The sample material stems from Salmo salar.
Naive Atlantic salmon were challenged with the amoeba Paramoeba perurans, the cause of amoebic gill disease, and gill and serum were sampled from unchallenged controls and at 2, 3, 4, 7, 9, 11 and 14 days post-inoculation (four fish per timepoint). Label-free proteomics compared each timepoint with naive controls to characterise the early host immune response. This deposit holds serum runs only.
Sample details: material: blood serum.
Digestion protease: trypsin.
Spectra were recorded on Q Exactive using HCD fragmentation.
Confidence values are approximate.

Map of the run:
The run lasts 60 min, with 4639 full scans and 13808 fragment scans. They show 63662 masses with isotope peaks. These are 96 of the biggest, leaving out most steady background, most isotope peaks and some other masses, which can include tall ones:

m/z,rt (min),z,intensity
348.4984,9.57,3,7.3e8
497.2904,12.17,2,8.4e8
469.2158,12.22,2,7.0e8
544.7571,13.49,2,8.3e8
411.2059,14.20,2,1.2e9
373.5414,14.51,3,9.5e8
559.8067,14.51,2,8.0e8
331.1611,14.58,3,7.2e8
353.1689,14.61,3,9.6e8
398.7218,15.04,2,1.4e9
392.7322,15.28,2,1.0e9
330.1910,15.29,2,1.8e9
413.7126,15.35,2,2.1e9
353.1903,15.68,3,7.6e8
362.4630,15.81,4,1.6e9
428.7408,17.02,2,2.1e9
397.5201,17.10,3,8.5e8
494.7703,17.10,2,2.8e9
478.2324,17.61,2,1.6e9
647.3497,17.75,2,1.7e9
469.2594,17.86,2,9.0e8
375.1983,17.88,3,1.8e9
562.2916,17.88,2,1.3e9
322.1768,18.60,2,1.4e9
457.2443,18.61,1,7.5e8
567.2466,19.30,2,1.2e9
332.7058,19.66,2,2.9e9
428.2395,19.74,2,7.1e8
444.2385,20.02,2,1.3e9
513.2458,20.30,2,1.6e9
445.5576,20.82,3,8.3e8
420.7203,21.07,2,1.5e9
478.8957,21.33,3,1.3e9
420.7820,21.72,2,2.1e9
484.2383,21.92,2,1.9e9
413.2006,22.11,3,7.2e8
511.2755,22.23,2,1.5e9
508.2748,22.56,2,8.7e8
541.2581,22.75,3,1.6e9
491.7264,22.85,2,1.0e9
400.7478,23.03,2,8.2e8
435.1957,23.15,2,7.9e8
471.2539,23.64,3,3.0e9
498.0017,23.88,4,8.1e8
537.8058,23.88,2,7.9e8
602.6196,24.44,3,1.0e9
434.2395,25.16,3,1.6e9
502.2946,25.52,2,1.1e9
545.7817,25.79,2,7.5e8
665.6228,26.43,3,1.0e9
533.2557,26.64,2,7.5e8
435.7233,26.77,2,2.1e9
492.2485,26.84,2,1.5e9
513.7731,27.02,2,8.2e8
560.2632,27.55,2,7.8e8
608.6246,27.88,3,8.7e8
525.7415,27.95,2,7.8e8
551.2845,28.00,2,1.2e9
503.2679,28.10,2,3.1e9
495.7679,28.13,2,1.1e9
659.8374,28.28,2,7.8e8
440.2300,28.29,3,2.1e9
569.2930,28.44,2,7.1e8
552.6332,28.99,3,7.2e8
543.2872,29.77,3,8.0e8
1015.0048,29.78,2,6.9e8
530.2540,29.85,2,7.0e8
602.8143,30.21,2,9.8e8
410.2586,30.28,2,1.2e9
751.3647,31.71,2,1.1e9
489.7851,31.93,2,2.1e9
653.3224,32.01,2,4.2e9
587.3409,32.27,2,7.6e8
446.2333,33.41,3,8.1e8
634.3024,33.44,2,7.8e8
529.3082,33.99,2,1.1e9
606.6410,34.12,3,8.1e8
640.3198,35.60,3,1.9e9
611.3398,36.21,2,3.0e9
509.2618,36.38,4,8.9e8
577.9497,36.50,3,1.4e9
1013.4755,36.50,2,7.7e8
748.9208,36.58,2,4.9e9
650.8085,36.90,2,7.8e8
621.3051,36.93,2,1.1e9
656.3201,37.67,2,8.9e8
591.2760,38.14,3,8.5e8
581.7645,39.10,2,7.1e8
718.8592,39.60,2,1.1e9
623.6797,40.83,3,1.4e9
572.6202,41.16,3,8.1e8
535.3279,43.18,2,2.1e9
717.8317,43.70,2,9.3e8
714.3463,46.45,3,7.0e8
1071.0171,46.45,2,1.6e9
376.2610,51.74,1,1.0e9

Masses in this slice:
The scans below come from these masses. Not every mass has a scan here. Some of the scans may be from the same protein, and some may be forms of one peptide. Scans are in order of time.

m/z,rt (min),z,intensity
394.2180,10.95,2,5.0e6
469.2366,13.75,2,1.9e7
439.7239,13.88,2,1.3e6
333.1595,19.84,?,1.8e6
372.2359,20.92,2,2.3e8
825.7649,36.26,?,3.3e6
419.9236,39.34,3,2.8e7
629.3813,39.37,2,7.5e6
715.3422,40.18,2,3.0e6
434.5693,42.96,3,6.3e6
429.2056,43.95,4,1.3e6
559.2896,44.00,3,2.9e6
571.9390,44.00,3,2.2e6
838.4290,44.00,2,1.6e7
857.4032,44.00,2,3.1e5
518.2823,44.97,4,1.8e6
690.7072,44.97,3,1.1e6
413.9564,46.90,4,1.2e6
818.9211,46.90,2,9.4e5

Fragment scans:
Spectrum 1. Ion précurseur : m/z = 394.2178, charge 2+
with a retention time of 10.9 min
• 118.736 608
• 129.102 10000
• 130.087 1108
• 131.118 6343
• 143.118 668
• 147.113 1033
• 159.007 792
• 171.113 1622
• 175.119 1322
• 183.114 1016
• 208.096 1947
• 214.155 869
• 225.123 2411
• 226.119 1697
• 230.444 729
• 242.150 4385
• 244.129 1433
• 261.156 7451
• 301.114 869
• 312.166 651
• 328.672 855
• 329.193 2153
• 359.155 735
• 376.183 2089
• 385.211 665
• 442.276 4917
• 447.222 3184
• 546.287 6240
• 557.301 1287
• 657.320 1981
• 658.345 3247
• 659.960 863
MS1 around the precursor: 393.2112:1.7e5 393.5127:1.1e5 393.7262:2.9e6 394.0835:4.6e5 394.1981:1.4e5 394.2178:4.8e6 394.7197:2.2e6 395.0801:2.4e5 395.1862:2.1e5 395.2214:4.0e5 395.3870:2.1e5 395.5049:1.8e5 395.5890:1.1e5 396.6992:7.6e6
Labelled peaks: y1 +K = 147.113; y2 +N = 261.156; y3 +D = 376.183; y4 +A = 447.222; y5 +V = 546.287; b2 +LQ = 242.150; y1-H2O = 129.102; y1-NH3 = 130.087; y2-NH3 = 244.129; y3-NH3 = 359.155; y6-NH3 = 657.320; y6-H2O++ = 328.672; b2-NH3 = 225.123; a2 = 214.155; precursor-H2O++ = 385.211; internal-VA-CO = 143.118; internal-VA = 171.113; internal-ADN = 301.114
Proposed peptide: LQVADNK
Assignment confidence: confident, 99%
Could also be: none in contention
From: Apolipoprotein B-100 isoform X1 (apobb.1, A0A1S3M8X5)

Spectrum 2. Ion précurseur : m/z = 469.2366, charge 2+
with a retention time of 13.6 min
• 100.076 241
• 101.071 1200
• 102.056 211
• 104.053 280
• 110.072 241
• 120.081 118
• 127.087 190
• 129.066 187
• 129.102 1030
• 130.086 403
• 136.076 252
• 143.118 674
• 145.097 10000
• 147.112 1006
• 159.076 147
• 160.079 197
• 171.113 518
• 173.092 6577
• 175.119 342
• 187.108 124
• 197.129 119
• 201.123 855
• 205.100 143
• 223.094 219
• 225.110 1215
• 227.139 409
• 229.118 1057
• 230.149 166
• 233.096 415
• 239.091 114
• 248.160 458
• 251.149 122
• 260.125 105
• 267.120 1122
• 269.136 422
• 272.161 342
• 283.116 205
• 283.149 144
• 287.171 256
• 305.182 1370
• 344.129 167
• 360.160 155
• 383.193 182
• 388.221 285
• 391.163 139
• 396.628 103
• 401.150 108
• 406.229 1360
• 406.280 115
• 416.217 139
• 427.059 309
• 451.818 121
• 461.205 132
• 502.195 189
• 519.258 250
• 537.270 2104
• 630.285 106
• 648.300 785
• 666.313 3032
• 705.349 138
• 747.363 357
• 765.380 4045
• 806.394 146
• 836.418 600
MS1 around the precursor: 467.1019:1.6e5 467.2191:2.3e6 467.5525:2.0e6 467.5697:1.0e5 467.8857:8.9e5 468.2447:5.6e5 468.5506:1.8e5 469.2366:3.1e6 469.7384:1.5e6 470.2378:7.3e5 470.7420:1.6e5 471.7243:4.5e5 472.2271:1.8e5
Labelled peaks: y1 +K = 147.112; y2 +T = 248.160; y3 +G = 305.182; y4 +T = 406.229; y5 +M = 537.270; y5++ = 269.136; y6 +E = 666.313; y7 +V = 765.380; y7++ = 383.193; y8 +A = 836.418; b2 +TA = 173.092; b3 +V = 272.161; y1-H2O = 129.102; y1-NH3 = 130.086; y2-H2O = 230.149; y3-H2O = 287.171; y4-H2O = 388.221; y5-H2O = 519.258; y6-H2O = 648.300; y7-H2O = 747.363; a2 = 145.097; internal-AV-CO = 143.118; internal-TG = 159.076; internal-AV = 171.113; internal-VE-CO = 201.123; internal-MT-CO = 205.100; internal-VE = 229.118; internal-MT = 233.096; internal-TGT = 260.125; internal-VEM = 360.160; internal-MTGT = 391.163; internal-VEMT = 461.205; imm. E = 102.056; imm. M = 104.053
Proposed peptide: TAVEMTGTK
Assignment confidence: confident, 99%
Could also be: none in contention
From: Apolipoprotein B-100 isoform X1 (apobb.1, A0A1S3M8X5)

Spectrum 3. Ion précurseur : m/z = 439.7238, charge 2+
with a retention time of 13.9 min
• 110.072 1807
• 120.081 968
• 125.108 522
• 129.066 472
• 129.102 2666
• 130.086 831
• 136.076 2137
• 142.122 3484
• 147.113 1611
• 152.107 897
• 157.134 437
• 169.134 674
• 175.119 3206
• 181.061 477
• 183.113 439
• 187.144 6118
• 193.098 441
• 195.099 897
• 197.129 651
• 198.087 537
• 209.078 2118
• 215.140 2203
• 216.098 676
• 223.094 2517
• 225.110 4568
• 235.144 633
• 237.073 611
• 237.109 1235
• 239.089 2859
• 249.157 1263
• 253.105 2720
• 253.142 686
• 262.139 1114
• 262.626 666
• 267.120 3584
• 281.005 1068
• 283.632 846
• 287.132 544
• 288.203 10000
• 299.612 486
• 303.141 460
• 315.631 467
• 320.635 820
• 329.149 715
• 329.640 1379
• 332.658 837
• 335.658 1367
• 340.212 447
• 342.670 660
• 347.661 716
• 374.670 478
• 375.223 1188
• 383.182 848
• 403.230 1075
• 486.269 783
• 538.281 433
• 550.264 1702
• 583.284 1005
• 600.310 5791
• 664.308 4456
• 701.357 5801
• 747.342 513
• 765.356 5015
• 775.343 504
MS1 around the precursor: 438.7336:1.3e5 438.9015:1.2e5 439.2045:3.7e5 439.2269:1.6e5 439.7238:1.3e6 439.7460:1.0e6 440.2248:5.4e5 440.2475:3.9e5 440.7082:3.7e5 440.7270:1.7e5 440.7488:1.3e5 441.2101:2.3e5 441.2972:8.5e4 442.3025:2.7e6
Labelled peaks: y1 +R = 175.119; y2 +L = 288.203; y3 +D = 403.230; y4 +M(ox) = 550.264; y5 +N = 664.308; y5++ = 332.658; y6 +T = 765.356; y6++ = 383.182; b2 +IT = 215.140; y4-CH4SO = 486.269; y4-NH3++ = 267.120; y5-CH4SO = 600.310; y6-CH4SO = 701.357; y6-H2O = 747.342; y6-NH3++ = 374.670; b2-H2O = 197.129; a2 = 187.144
Proposed peptide: ITNM(ox)DLR
Assignment confidence: confident, 99%
Could also be: none in contention
From: Apolipoprotein B-100 isoform X1 (apobb.1, A0A1S3M8X5)

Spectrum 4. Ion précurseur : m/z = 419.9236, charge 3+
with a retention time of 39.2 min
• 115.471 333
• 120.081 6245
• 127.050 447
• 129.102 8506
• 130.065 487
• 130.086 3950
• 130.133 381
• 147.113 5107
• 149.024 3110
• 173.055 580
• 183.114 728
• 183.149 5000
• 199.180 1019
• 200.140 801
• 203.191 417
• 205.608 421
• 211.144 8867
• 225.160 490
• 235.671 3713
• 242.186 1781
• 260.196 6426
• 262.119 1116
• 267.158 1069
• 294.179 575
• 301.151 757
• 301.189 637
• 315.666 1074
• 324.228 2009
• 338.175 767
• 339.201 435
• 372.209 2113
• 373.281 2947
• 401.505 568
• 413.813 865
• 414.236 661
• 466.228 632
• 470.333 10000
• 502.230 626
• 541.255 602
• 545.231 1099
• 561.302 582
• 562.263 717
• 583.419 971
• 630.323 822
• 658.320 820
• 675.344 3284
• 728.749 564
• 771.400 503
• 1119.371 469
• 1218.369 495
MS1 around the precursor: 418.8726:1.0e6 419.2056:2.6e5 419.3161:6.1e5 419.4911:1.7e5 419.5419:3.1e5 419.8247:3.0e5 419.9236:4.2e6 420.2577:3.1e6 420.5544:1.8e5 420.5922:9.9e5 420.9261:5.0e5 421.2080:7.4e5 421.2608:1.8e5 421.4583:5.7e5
Labelled peaks: y1 +K = 147.113; y2 +I = 260.196; y3 +L = 373.281; y4 +P = 470.333; y4++ = 235.671; y5 +L = 583.419; b2 +LK = 242.186; b4 +GD = 414.236; b5 +F = 561.302; b6 +N = 675.344; b6++ = 338.175; y1-H2O = 129.102; y1-NH3 = 130.086; b2-NH3 = 225.160; b6-NH3 = 658.320; b7-NH3 = 771.400; internal-GD = 173.055; internal-LP-CO = 183.149; internal-LP = 211.144; internal-FN = 262.119; internal-KGD = 301.151; internal-LPL = 324.228; imm. F = 120.081
Proposed peptide: LKGDFNLPLIK
Assignment confidence: confident, 99%
Could also be: none in contention
From: Apolipoprotein B-100 isoform X1 (apobb.1, A0A1S3M8X5)

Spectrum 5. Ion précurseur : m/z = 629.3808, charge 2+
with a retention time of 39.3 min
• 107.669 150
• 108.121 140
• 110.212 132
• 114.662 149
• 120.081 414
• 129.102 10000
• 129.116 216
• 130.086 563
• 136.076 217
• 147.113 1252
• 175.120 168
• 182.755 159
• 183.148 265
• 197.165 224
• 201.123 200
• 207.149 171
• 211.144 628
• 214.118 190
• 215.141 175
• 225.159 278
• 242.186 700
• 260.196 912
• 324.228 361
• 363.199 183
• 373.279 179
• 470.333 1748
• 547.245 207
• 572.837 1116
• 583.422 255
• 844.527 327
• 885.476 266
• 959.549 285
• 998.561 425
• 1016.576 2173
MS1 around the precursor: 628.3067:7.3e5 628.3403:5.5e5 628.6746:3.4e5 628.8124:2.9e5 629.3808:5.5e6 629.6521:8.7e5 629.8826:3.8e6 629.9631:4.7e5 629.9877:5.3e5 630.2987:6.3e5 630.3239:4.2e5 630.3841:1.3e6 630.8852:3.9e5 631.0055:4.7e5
Same neutral mass as scan 4, at another charge and at about the same time. The peaks in common include scan 4's b2, y1, y2, y3, y4 and y5.
Labelled peaks: y1 +K = 147.113; y2 +I = 260.196; y3 +L = 373.279; y4 +P = 470.333; y5 +L = 583.422; y7 +FN = 844.527; y8 +D = 959.549; y9 +G = 1016.576; y10++ +K = 572.837; b2 +LK = 242.186; b8 = 885.476; b9 +L = 998.561; y1-H2O = 129.102; y1-NH3 = 130.086; b2-NH3 = 225.159; internal-LP-CO = 183.148; internal-LP = 211.144; internal-LPL = 324.228; imm. F = 120.081
Proposed peptide: LKGDFNLPLIK
Assignment confidence: confident, 99%
Could also be: none in contention
From: Apolipoprotein B-100 isoform X1 (apobb.1, A0A1S3M8X5)

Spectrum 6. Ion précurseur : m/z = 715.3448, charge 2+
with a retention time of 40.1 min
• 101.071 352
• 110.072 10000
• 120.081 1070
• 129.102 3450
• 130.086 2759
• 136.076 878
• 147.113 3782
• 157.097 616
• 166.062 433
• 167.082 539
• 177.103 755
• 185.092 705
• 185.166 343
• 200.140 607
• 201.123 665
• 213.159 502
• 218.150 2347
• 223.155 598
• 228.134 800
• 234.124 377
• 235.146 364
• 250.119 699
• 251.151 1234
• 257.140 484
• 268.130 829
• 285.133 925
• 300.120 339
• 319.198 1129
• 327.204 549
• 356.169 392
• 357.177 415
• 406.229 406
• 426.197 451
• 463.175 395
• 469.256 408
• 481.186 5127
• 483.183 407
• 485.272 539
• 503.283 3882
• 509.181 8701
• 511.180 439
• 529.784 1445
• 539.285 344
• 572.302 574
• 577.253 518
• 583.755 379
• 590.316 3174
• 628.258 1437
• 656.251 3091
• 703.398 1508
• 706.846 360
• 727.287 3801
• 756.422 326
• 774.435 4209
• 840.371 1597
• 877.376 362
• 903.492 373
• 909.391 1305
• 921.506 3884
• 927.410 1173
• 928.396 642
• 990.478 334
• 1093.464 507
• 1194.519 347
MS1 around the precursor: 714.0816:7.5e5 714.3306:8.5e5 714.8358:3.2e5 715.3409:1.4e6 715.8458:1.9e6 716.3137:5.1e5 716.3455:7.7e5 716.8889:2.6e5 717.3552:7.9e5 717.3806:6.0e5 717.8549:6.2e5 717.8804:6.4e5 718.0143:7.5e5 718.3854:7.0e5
Labelled peaks: y1 +K = 147.113; y2 +A = 218.150; y3 +T = 319.198; y4 +S = 406.229; y5 +P = 503.283; y6 +S = 590.316; y7 +I = 703.398; y8 +A = 774.435; y9 +F = 921.506; y10++ +H = 529.784; b4 = 509.181; b5 +F = 656.251; b6 +A = 727.287; b7 +I = 840.371; b8 +S = 927.410; y1-H2O = 129.102; y1-NH3 = 130.086; y2-H2O = 200.140; y2-NH3 = 201.123; y5-H2O = 485.272; y6-H2O = 572.302; y8-H2O = 756.422; y9-H2O = 903.492; b8-H2O = 909.391; b11-H2O = 1194.519; a4 = 481.186; a5 = 628.258; internal-SP-CO = 157.097; internal-SP-H2O = 167.082; internal-SP = 185.092; internal-LH-CO = 223.155; internal-LH = 251.151; internal-HF-CO = 257.140; internal-HF = 285.133; internal-PSTA = 357.177; internal-LHFA = 469.256; imm. H = 110.072; imm. F = 120.081
Proposed peptide: C(pyrocam)DLHFAISPSTAK
Assignment confidence: likely, 70%
Could also be: none in contention
From: Apolipoprotein B-100 isoform X1 (apobb.1, A0A1S3M8X5), if the peptide is right

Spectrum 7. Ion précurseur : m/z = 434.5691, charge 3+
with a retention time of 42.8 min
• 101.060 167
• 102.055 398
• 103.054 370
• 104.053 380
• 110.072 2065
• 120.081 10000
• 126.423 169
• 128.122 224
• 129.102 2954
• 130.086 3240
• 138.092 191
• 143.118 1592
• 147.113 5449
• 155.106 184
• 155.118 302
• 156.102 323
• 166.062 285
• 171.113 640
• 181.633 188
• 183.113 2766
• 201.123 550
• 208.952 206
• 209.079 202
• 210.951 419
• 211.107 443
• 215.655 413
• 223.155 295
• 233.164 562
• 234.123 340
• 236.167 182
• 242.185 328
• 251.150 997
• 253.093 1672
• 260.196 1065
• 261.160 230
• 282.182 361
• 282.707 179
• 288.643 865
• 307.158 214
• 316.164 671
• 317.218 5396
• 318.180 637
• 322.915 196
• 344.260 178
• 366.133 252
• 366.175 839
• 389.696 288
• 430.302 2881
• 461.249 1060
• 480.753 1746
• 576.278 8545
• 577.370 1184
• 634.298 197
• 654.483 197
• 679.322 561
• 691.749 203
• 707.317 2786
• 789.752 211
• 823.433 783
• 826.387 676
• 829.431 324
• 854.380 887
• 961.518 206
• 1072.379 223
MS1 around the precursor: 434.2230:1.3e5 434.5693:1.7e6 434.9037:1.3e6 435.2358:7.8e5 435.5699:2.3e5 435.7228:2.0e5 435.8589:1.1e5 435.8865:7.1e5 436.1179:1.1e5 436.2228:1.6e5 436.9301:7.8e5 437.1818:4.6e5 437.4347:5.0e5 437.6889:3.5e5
Labelled peaks: y1 +K = 147.113; y2 +L = 260.196; y3 +G = 317.218; y4 +L = 430.302; y4++ = 215.655; y5 +F = 577.370; y7 +DM = 823.433; y8++ +H = 480.753; y1-H2O = 129.102; y1-NH3 = 130.086; y2-H2O = 242.185; b2-H2O = 211.107; b4-H2O = 461.249; b5-H2O = 576.278; b5-H2O++ = 288.643; b6-H2O = 707.317; b7-H2O = 854.380; a1 = 102.055; a2 = 201.123; internal-LG-CO = 143.118; internal-LG = 171.113; internal-LH-CO = 223.155; internal-FL-CO = 233.164; internal-LH = 251.150; internal-HD = 253.093; internal-FL = 261.160; internal-FLG = 318.180; internal-LHD = 366.175; imm. M = 104.053; imm. H = 110.072; imm. F = 120.081
Proposed peptide: EVLHDMFLGLK
Assignment confidence: confident, 99%
Could also be: none in contention
From: Apolipoprotein B-100 isoform X1 (apobb.1, A0A1S3M8X5)

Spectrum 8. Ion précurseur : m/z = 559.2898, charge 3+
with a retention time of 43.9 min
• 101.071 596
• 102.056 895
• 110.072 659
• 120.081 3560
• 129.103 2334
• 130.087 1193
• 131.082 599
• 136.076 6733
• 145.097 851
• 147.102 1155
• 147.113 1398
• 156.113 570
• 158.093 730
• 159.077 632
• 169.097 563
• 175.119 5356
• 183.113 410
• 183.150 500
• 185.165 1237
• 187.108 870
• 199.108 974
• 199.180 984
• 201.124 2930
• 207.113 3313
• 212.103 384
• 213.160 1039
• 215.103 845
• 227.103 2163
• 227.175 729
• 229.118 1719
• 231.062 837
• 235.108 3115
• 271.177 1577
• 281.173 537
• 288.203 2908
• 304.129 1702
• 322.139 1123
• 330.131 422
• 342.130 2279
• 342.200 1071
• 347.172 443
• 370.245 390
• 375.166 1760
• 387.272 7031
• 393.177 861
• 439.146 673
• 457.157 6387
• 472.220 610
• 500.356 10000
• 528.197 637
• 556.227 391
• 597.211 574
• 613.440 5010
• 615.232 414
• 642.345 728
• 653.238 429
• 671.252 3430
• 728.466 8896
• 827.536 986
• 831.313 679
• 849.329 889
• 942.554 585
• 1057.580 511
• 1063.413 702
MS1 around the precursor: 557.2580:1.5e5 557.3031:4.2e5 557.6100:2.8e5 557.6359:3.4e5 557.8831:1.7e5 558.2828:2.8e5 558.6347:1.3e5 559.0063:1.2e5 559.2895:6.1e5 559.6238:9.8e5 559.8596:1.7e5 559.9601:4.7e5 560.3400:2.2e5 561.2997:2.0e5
Labelled peaks: y1 +R = 175.119; y2 +I = 288.203; y3 +V = 387.272; y4 +L = 500.356; y5 +I = 613.440; y6 +D = 728.466; y7 +V = 827.536; y8 +D = 942.554; y9 +D = 1057.580; y11++ +PE = 642.345; b2 +YA = 235.108; b3 +S = 322.139; b4 +A = 393.177; b8 = 849.329; b10 +VD = 1063.413; y1-NH3 = 158.093; y2-NH3 = 271.177; y3-NH3 = 370.245; b3-H2O = 304.129; b4-H2O = 375.166; b5-H2O = 472.220; b8-H2O = 831.313; a2 = 207.113; internal-AS-CO = 131.082; internal-AS = 159.077; internal-AP = 169.097; internal-LV-CO = 185.165; internal-DV-CO = 187.108; internal-PE-CO = 199.108; internal-IL-CO = 199.180; internal-DI-CO = 201.124; internal-LV = 213.160; internal-DV = 215.103; internal-PE = 227.103; internal-IL = 227.175; internal-DI = 229.118; internal-DD = 231.062; internal-DDV = 330.131; internal-PED = 342.130; internal-DIL = 342.200; internal-PEDD = 457.157; internal-PEDDV = 556.227; internal-PEDDVD = 671.252; imm. E = 102.056; imm. Y = 136.076
Proposed peptide: YASAPEDDVDILVIR
Assignment confidence: confident, 99%
Could also be: none in contention
From: Apolipoprotein B-100 isoform X1 (apobb.1, A0A1S3M8X5)

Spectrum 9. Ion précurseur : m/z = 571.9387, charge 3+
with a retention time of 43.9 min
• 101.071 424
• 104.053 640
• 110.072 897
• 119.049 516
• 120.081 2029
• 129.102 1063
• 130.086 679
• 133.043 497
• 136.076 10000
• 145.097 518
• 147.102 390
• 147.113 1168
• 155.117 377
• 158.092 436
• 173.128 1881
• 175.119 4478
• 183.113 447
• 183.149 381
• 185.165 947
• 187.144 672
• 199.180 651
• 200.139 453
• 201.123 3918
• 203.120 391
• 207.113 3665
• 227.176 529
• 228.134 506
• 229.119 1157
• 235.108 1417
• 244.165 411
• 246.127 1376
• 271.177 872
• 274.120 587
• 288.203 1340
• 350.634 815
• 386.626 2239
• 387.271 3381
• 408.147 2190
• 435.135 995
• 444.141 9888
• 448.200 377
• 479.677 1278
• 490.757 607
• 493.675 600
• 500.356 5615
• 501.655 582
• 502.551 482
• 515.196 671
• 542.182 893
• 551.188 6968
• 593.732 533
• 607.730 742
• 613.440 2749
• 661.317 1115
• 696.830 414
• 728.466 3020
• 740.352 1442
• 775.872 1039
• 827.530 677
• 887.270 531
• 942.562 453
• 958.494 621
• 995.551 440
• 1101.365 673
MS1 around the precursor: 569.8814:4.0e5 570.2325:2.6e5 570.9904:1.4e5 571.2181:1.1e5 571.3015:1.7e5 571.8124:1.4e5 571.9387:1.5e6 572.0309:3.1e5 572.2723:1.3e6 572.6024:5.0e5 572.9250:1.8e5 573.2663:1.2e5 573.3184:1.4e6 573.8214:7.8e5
Against scan 8, this peptide measures about 37.95 Da heavier. Recurring here: scan 8's y1, y2, y3, y4, y5, y6, y7 and y8. Shifted by that mass, divided by the ion's charge: that scan's b8 to 887.270, b10 to 1101.365, y11++ to 661.317.
Labelled peaks: y1 +R = 175.119; y2 +I = 288.203; y3 +V = 387.271; y4 +L = 500.356; y5 +I = 613.440; y6 +D = 728.466; y7 +V = 827.530; y8 +D = 942.562; y11++ +PE(ca)D = 661.317; y13++ +SA = 740.352; y14++ +A = 775.872; b2 +YA = 235.108; b8 = 887.270; b10 +VD = 1101.365; y1-NH3 = 158.092; y2-NH3 = 271.177; a2 = 207.113; internal-IL-CO = 199.180; internal-DI-CO = 201.123; internal-IL = 227.176; internal-DI = 229.119; imm. Y = 136.076
Proposed peptide: YASAPEDDVDILVIR with a calcium ion in place of two protons (+37.947 Da) (unlocalised)
Assignment confidence: probable, 90%
Could also be: none in contention
From: Apolipoprotein B-100 isoform X1 (apobb.1, A0A1S3M8X5)

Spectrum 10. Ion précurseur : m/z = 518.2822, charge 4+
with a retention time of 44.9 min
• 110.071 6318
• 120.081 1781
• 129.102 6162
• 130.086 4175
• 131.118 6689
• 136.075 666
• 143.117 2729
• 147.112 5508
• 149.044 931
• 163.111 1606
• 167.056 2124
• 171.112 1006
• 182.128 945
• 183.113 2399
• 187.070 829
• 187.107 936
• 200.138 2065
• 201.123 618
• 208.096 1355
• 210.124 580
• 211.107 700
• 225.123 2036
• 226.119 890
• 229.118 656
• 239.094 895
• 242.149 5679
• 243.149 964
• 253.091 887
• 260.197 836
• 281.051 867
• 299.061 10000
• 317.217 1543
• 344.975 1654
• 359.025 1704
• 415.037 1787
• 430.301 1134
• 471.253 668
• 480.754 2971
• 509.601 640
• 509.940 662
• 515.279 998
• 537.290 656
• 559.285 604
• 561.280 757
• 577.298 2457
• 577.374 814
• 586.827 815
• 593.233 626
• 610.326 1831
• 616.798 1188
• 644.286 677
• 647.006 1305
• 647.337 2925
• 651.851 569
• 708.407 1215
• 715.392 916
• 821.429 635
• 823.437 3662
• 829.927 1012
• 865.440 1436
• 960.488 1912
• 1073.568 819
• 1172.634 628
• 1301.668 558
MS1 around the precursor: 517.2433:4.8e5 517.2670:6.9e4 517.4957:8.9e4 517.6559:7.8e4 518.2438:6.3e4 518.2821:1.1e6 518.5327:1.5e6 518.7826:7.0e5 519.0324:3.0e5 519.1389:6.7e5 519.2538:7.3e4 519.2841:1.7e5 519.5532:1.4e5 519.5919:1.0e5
Compared with scan 7, the neutral mass is about 768.41 Da heavier. Shared peaks include scan 7's y1, y2, y3, y4, y5, y7 and y8++.
Labelled peaks: y1 +K = 147.112; y2 +L = 260.197; y3 +G = 317.217; y4 +L = 430.301; y5 +F = 577.374; y6 +M = 708.407; y7 +D = 823.437; y8 +H = 960.488; y8++ = 480.754; y9 +L = 1073.568; y9++ = 537.290; y10 +V = 1172.634; y10++ = 586.827; y11 +E = 1301.668; y12++ +K = 715.392; y13+++ +N = 515.279; y14++ +D = 829.927; y15++ +A = 865.440; y15+++ = 577.298; y16+++ +V = 610.326; b2 +LQ = 242.149; y1-H2O = 129.102; y1-NH3 = 130.086; y14-NH3++ = 821.429; b2-NH3 = 225.123; internal-VA-CO = 143.117; internal-VA = 171.112; internal-AD = 187.070; internal-EV-CO = 201.123; internal-EV-H2O = 211.107; internal-EV = 229.118; internal-HD = 253.091; internal-NKEV = 471.253; imm. H = 110.071; imm. F = 120.081
Proposed peptide: LQVADNKEVLHDMFLGLK
Assignment confidence: confident, 99%
Could also be: none in contention
From: Apolipoprotein B-100 isoform X1 (apobb.1, A0A1S3M8X5)

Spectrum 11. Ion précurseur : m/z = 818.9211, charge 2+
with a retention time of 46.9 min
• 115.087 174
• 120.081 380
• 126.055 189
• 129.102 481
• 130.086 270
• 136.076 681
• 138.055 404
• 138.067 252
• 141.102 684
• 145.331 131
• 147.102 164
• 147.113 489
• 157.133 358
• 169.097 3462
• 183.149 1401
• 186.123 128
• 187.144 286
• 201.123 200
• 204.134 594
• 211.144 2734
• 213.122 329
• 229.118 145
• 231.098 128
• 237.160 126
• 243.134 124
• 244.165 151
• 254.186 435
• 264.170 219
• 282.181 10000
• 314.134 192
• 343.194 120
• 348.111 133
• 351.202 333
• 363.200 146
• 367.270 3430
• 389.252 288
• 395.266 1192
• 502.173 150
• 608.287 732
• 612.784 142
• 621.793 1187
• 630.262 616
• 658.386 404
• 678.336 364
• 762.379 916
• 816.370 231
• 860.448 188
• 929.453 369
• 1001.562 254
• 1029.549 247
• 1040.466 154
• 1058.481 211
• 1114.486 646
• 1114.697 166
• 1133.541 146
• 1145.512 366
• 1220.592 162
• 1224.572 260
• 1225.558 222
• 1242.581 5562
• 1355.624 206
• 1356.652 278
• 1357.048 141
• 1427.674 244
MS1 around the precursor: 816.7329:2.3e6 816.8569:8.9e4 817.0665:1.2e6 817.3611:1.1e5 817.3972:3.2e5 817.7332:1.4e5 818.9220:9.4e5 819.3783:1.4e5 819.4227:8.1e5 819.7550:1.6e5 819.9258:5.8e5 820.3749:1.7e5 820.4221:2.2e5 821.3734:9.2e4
Labelled peaks: -
Proposed peptide: not identified

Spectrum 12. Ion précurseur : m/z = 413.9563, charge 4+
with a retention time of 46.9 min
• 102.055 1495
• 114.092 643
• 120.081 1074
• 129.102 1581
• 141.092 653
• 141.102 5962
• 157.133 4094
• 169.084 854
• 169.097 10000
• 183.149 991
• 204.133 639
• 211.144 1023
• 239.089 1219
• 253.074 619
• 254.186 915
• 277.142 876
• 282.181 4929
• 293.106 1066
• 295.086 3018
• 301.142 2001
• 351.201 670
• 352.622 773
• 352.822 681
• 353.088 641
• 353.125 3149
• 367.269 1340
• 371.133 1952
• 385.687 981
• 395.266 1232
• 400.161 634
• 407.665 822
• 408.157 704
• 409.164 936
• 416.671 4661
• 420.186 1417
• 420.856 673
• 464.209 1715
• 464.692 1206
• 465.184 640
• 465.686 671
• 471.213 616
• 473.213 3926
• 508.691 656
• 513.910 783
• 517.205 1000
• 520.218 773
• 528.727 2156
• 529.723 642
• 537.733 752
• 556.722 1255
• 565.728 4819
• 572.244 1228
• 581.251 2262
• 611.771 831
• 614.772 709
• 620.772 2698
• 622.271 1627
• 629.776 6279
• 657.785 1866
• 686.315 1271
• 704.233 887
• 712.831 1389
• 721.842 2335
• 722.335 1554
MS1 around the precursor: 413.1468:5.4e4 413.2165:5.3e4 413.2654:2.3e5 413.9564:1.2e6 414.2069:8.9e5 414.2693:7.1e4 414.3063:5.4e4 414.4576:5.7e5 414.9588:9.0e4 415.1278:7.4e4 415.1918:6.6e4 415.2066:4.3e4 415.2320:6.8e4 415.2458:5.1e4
Labelled peaks: -
Proposed peptide: unknown

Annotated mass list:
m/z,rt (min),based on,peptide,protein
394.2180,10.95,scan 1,LQVADNK,apobb.1
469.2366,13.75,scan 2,TAVEMTGTK,apobb.1
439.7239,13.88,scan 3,ITNM(ox)DLR,apobb.1
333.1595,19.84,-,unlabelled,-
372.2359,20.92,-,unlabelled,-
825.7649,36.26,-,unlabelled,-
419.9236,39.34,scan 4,LKGDFNLPLIK,apobb.1
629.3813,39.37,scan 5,LKGDFNLPLIK,apobb.1
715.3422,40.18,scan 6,C(pyrocam)DLHFAISPSTAK (uncertain),"apobb.1, if the peptide is right"
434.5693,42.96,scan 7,EVLHDMFLGLK,apobb.1
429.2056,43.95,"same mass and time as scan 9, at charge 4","YASAPEDDVDILVIR and a calcium ion in place of two protons (+37.947 Da), position not fixed by the fragments",apobb.1
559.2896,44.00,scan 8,YASAPEDDVDILVIR,apobb.1
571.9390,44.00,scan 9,"YASAPEDDVDILVIR, carrying a calcium ion in place of two protons (+37.947 Da) at an undetermined site",apobb.1
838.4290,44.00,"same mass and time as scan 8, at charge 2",YASAPEDDVDILVIR,apobb.1
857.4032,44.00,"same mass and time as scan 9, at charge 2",YASAPEDDVDILVIR + a calcium ion in place of two protons (+37.947 Da) (site open),apobb.1
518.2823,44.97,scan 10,LQVADNKEVLHDMFLGLK,apobb.1
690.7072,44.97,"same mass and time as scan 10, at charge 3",LQVADNKEVLHDMFLGLK,apobb.1
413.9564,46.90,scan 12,unlabelled,-
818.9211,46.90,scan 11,unlabelled,-

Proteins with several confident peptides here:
- Scans 1, 2, 3, 4, 5, 7, 8, 9 and 10: 7 peptides of Apolipoprotein B-100 isoform X1 (apobb.1, A0A1S3M8X5). These scans cover residues 2386-2392, 3151-3161, 3315-3323, 3479-3493 and 3504-3521 of its 3630 residues. Scan 6 may belong here too.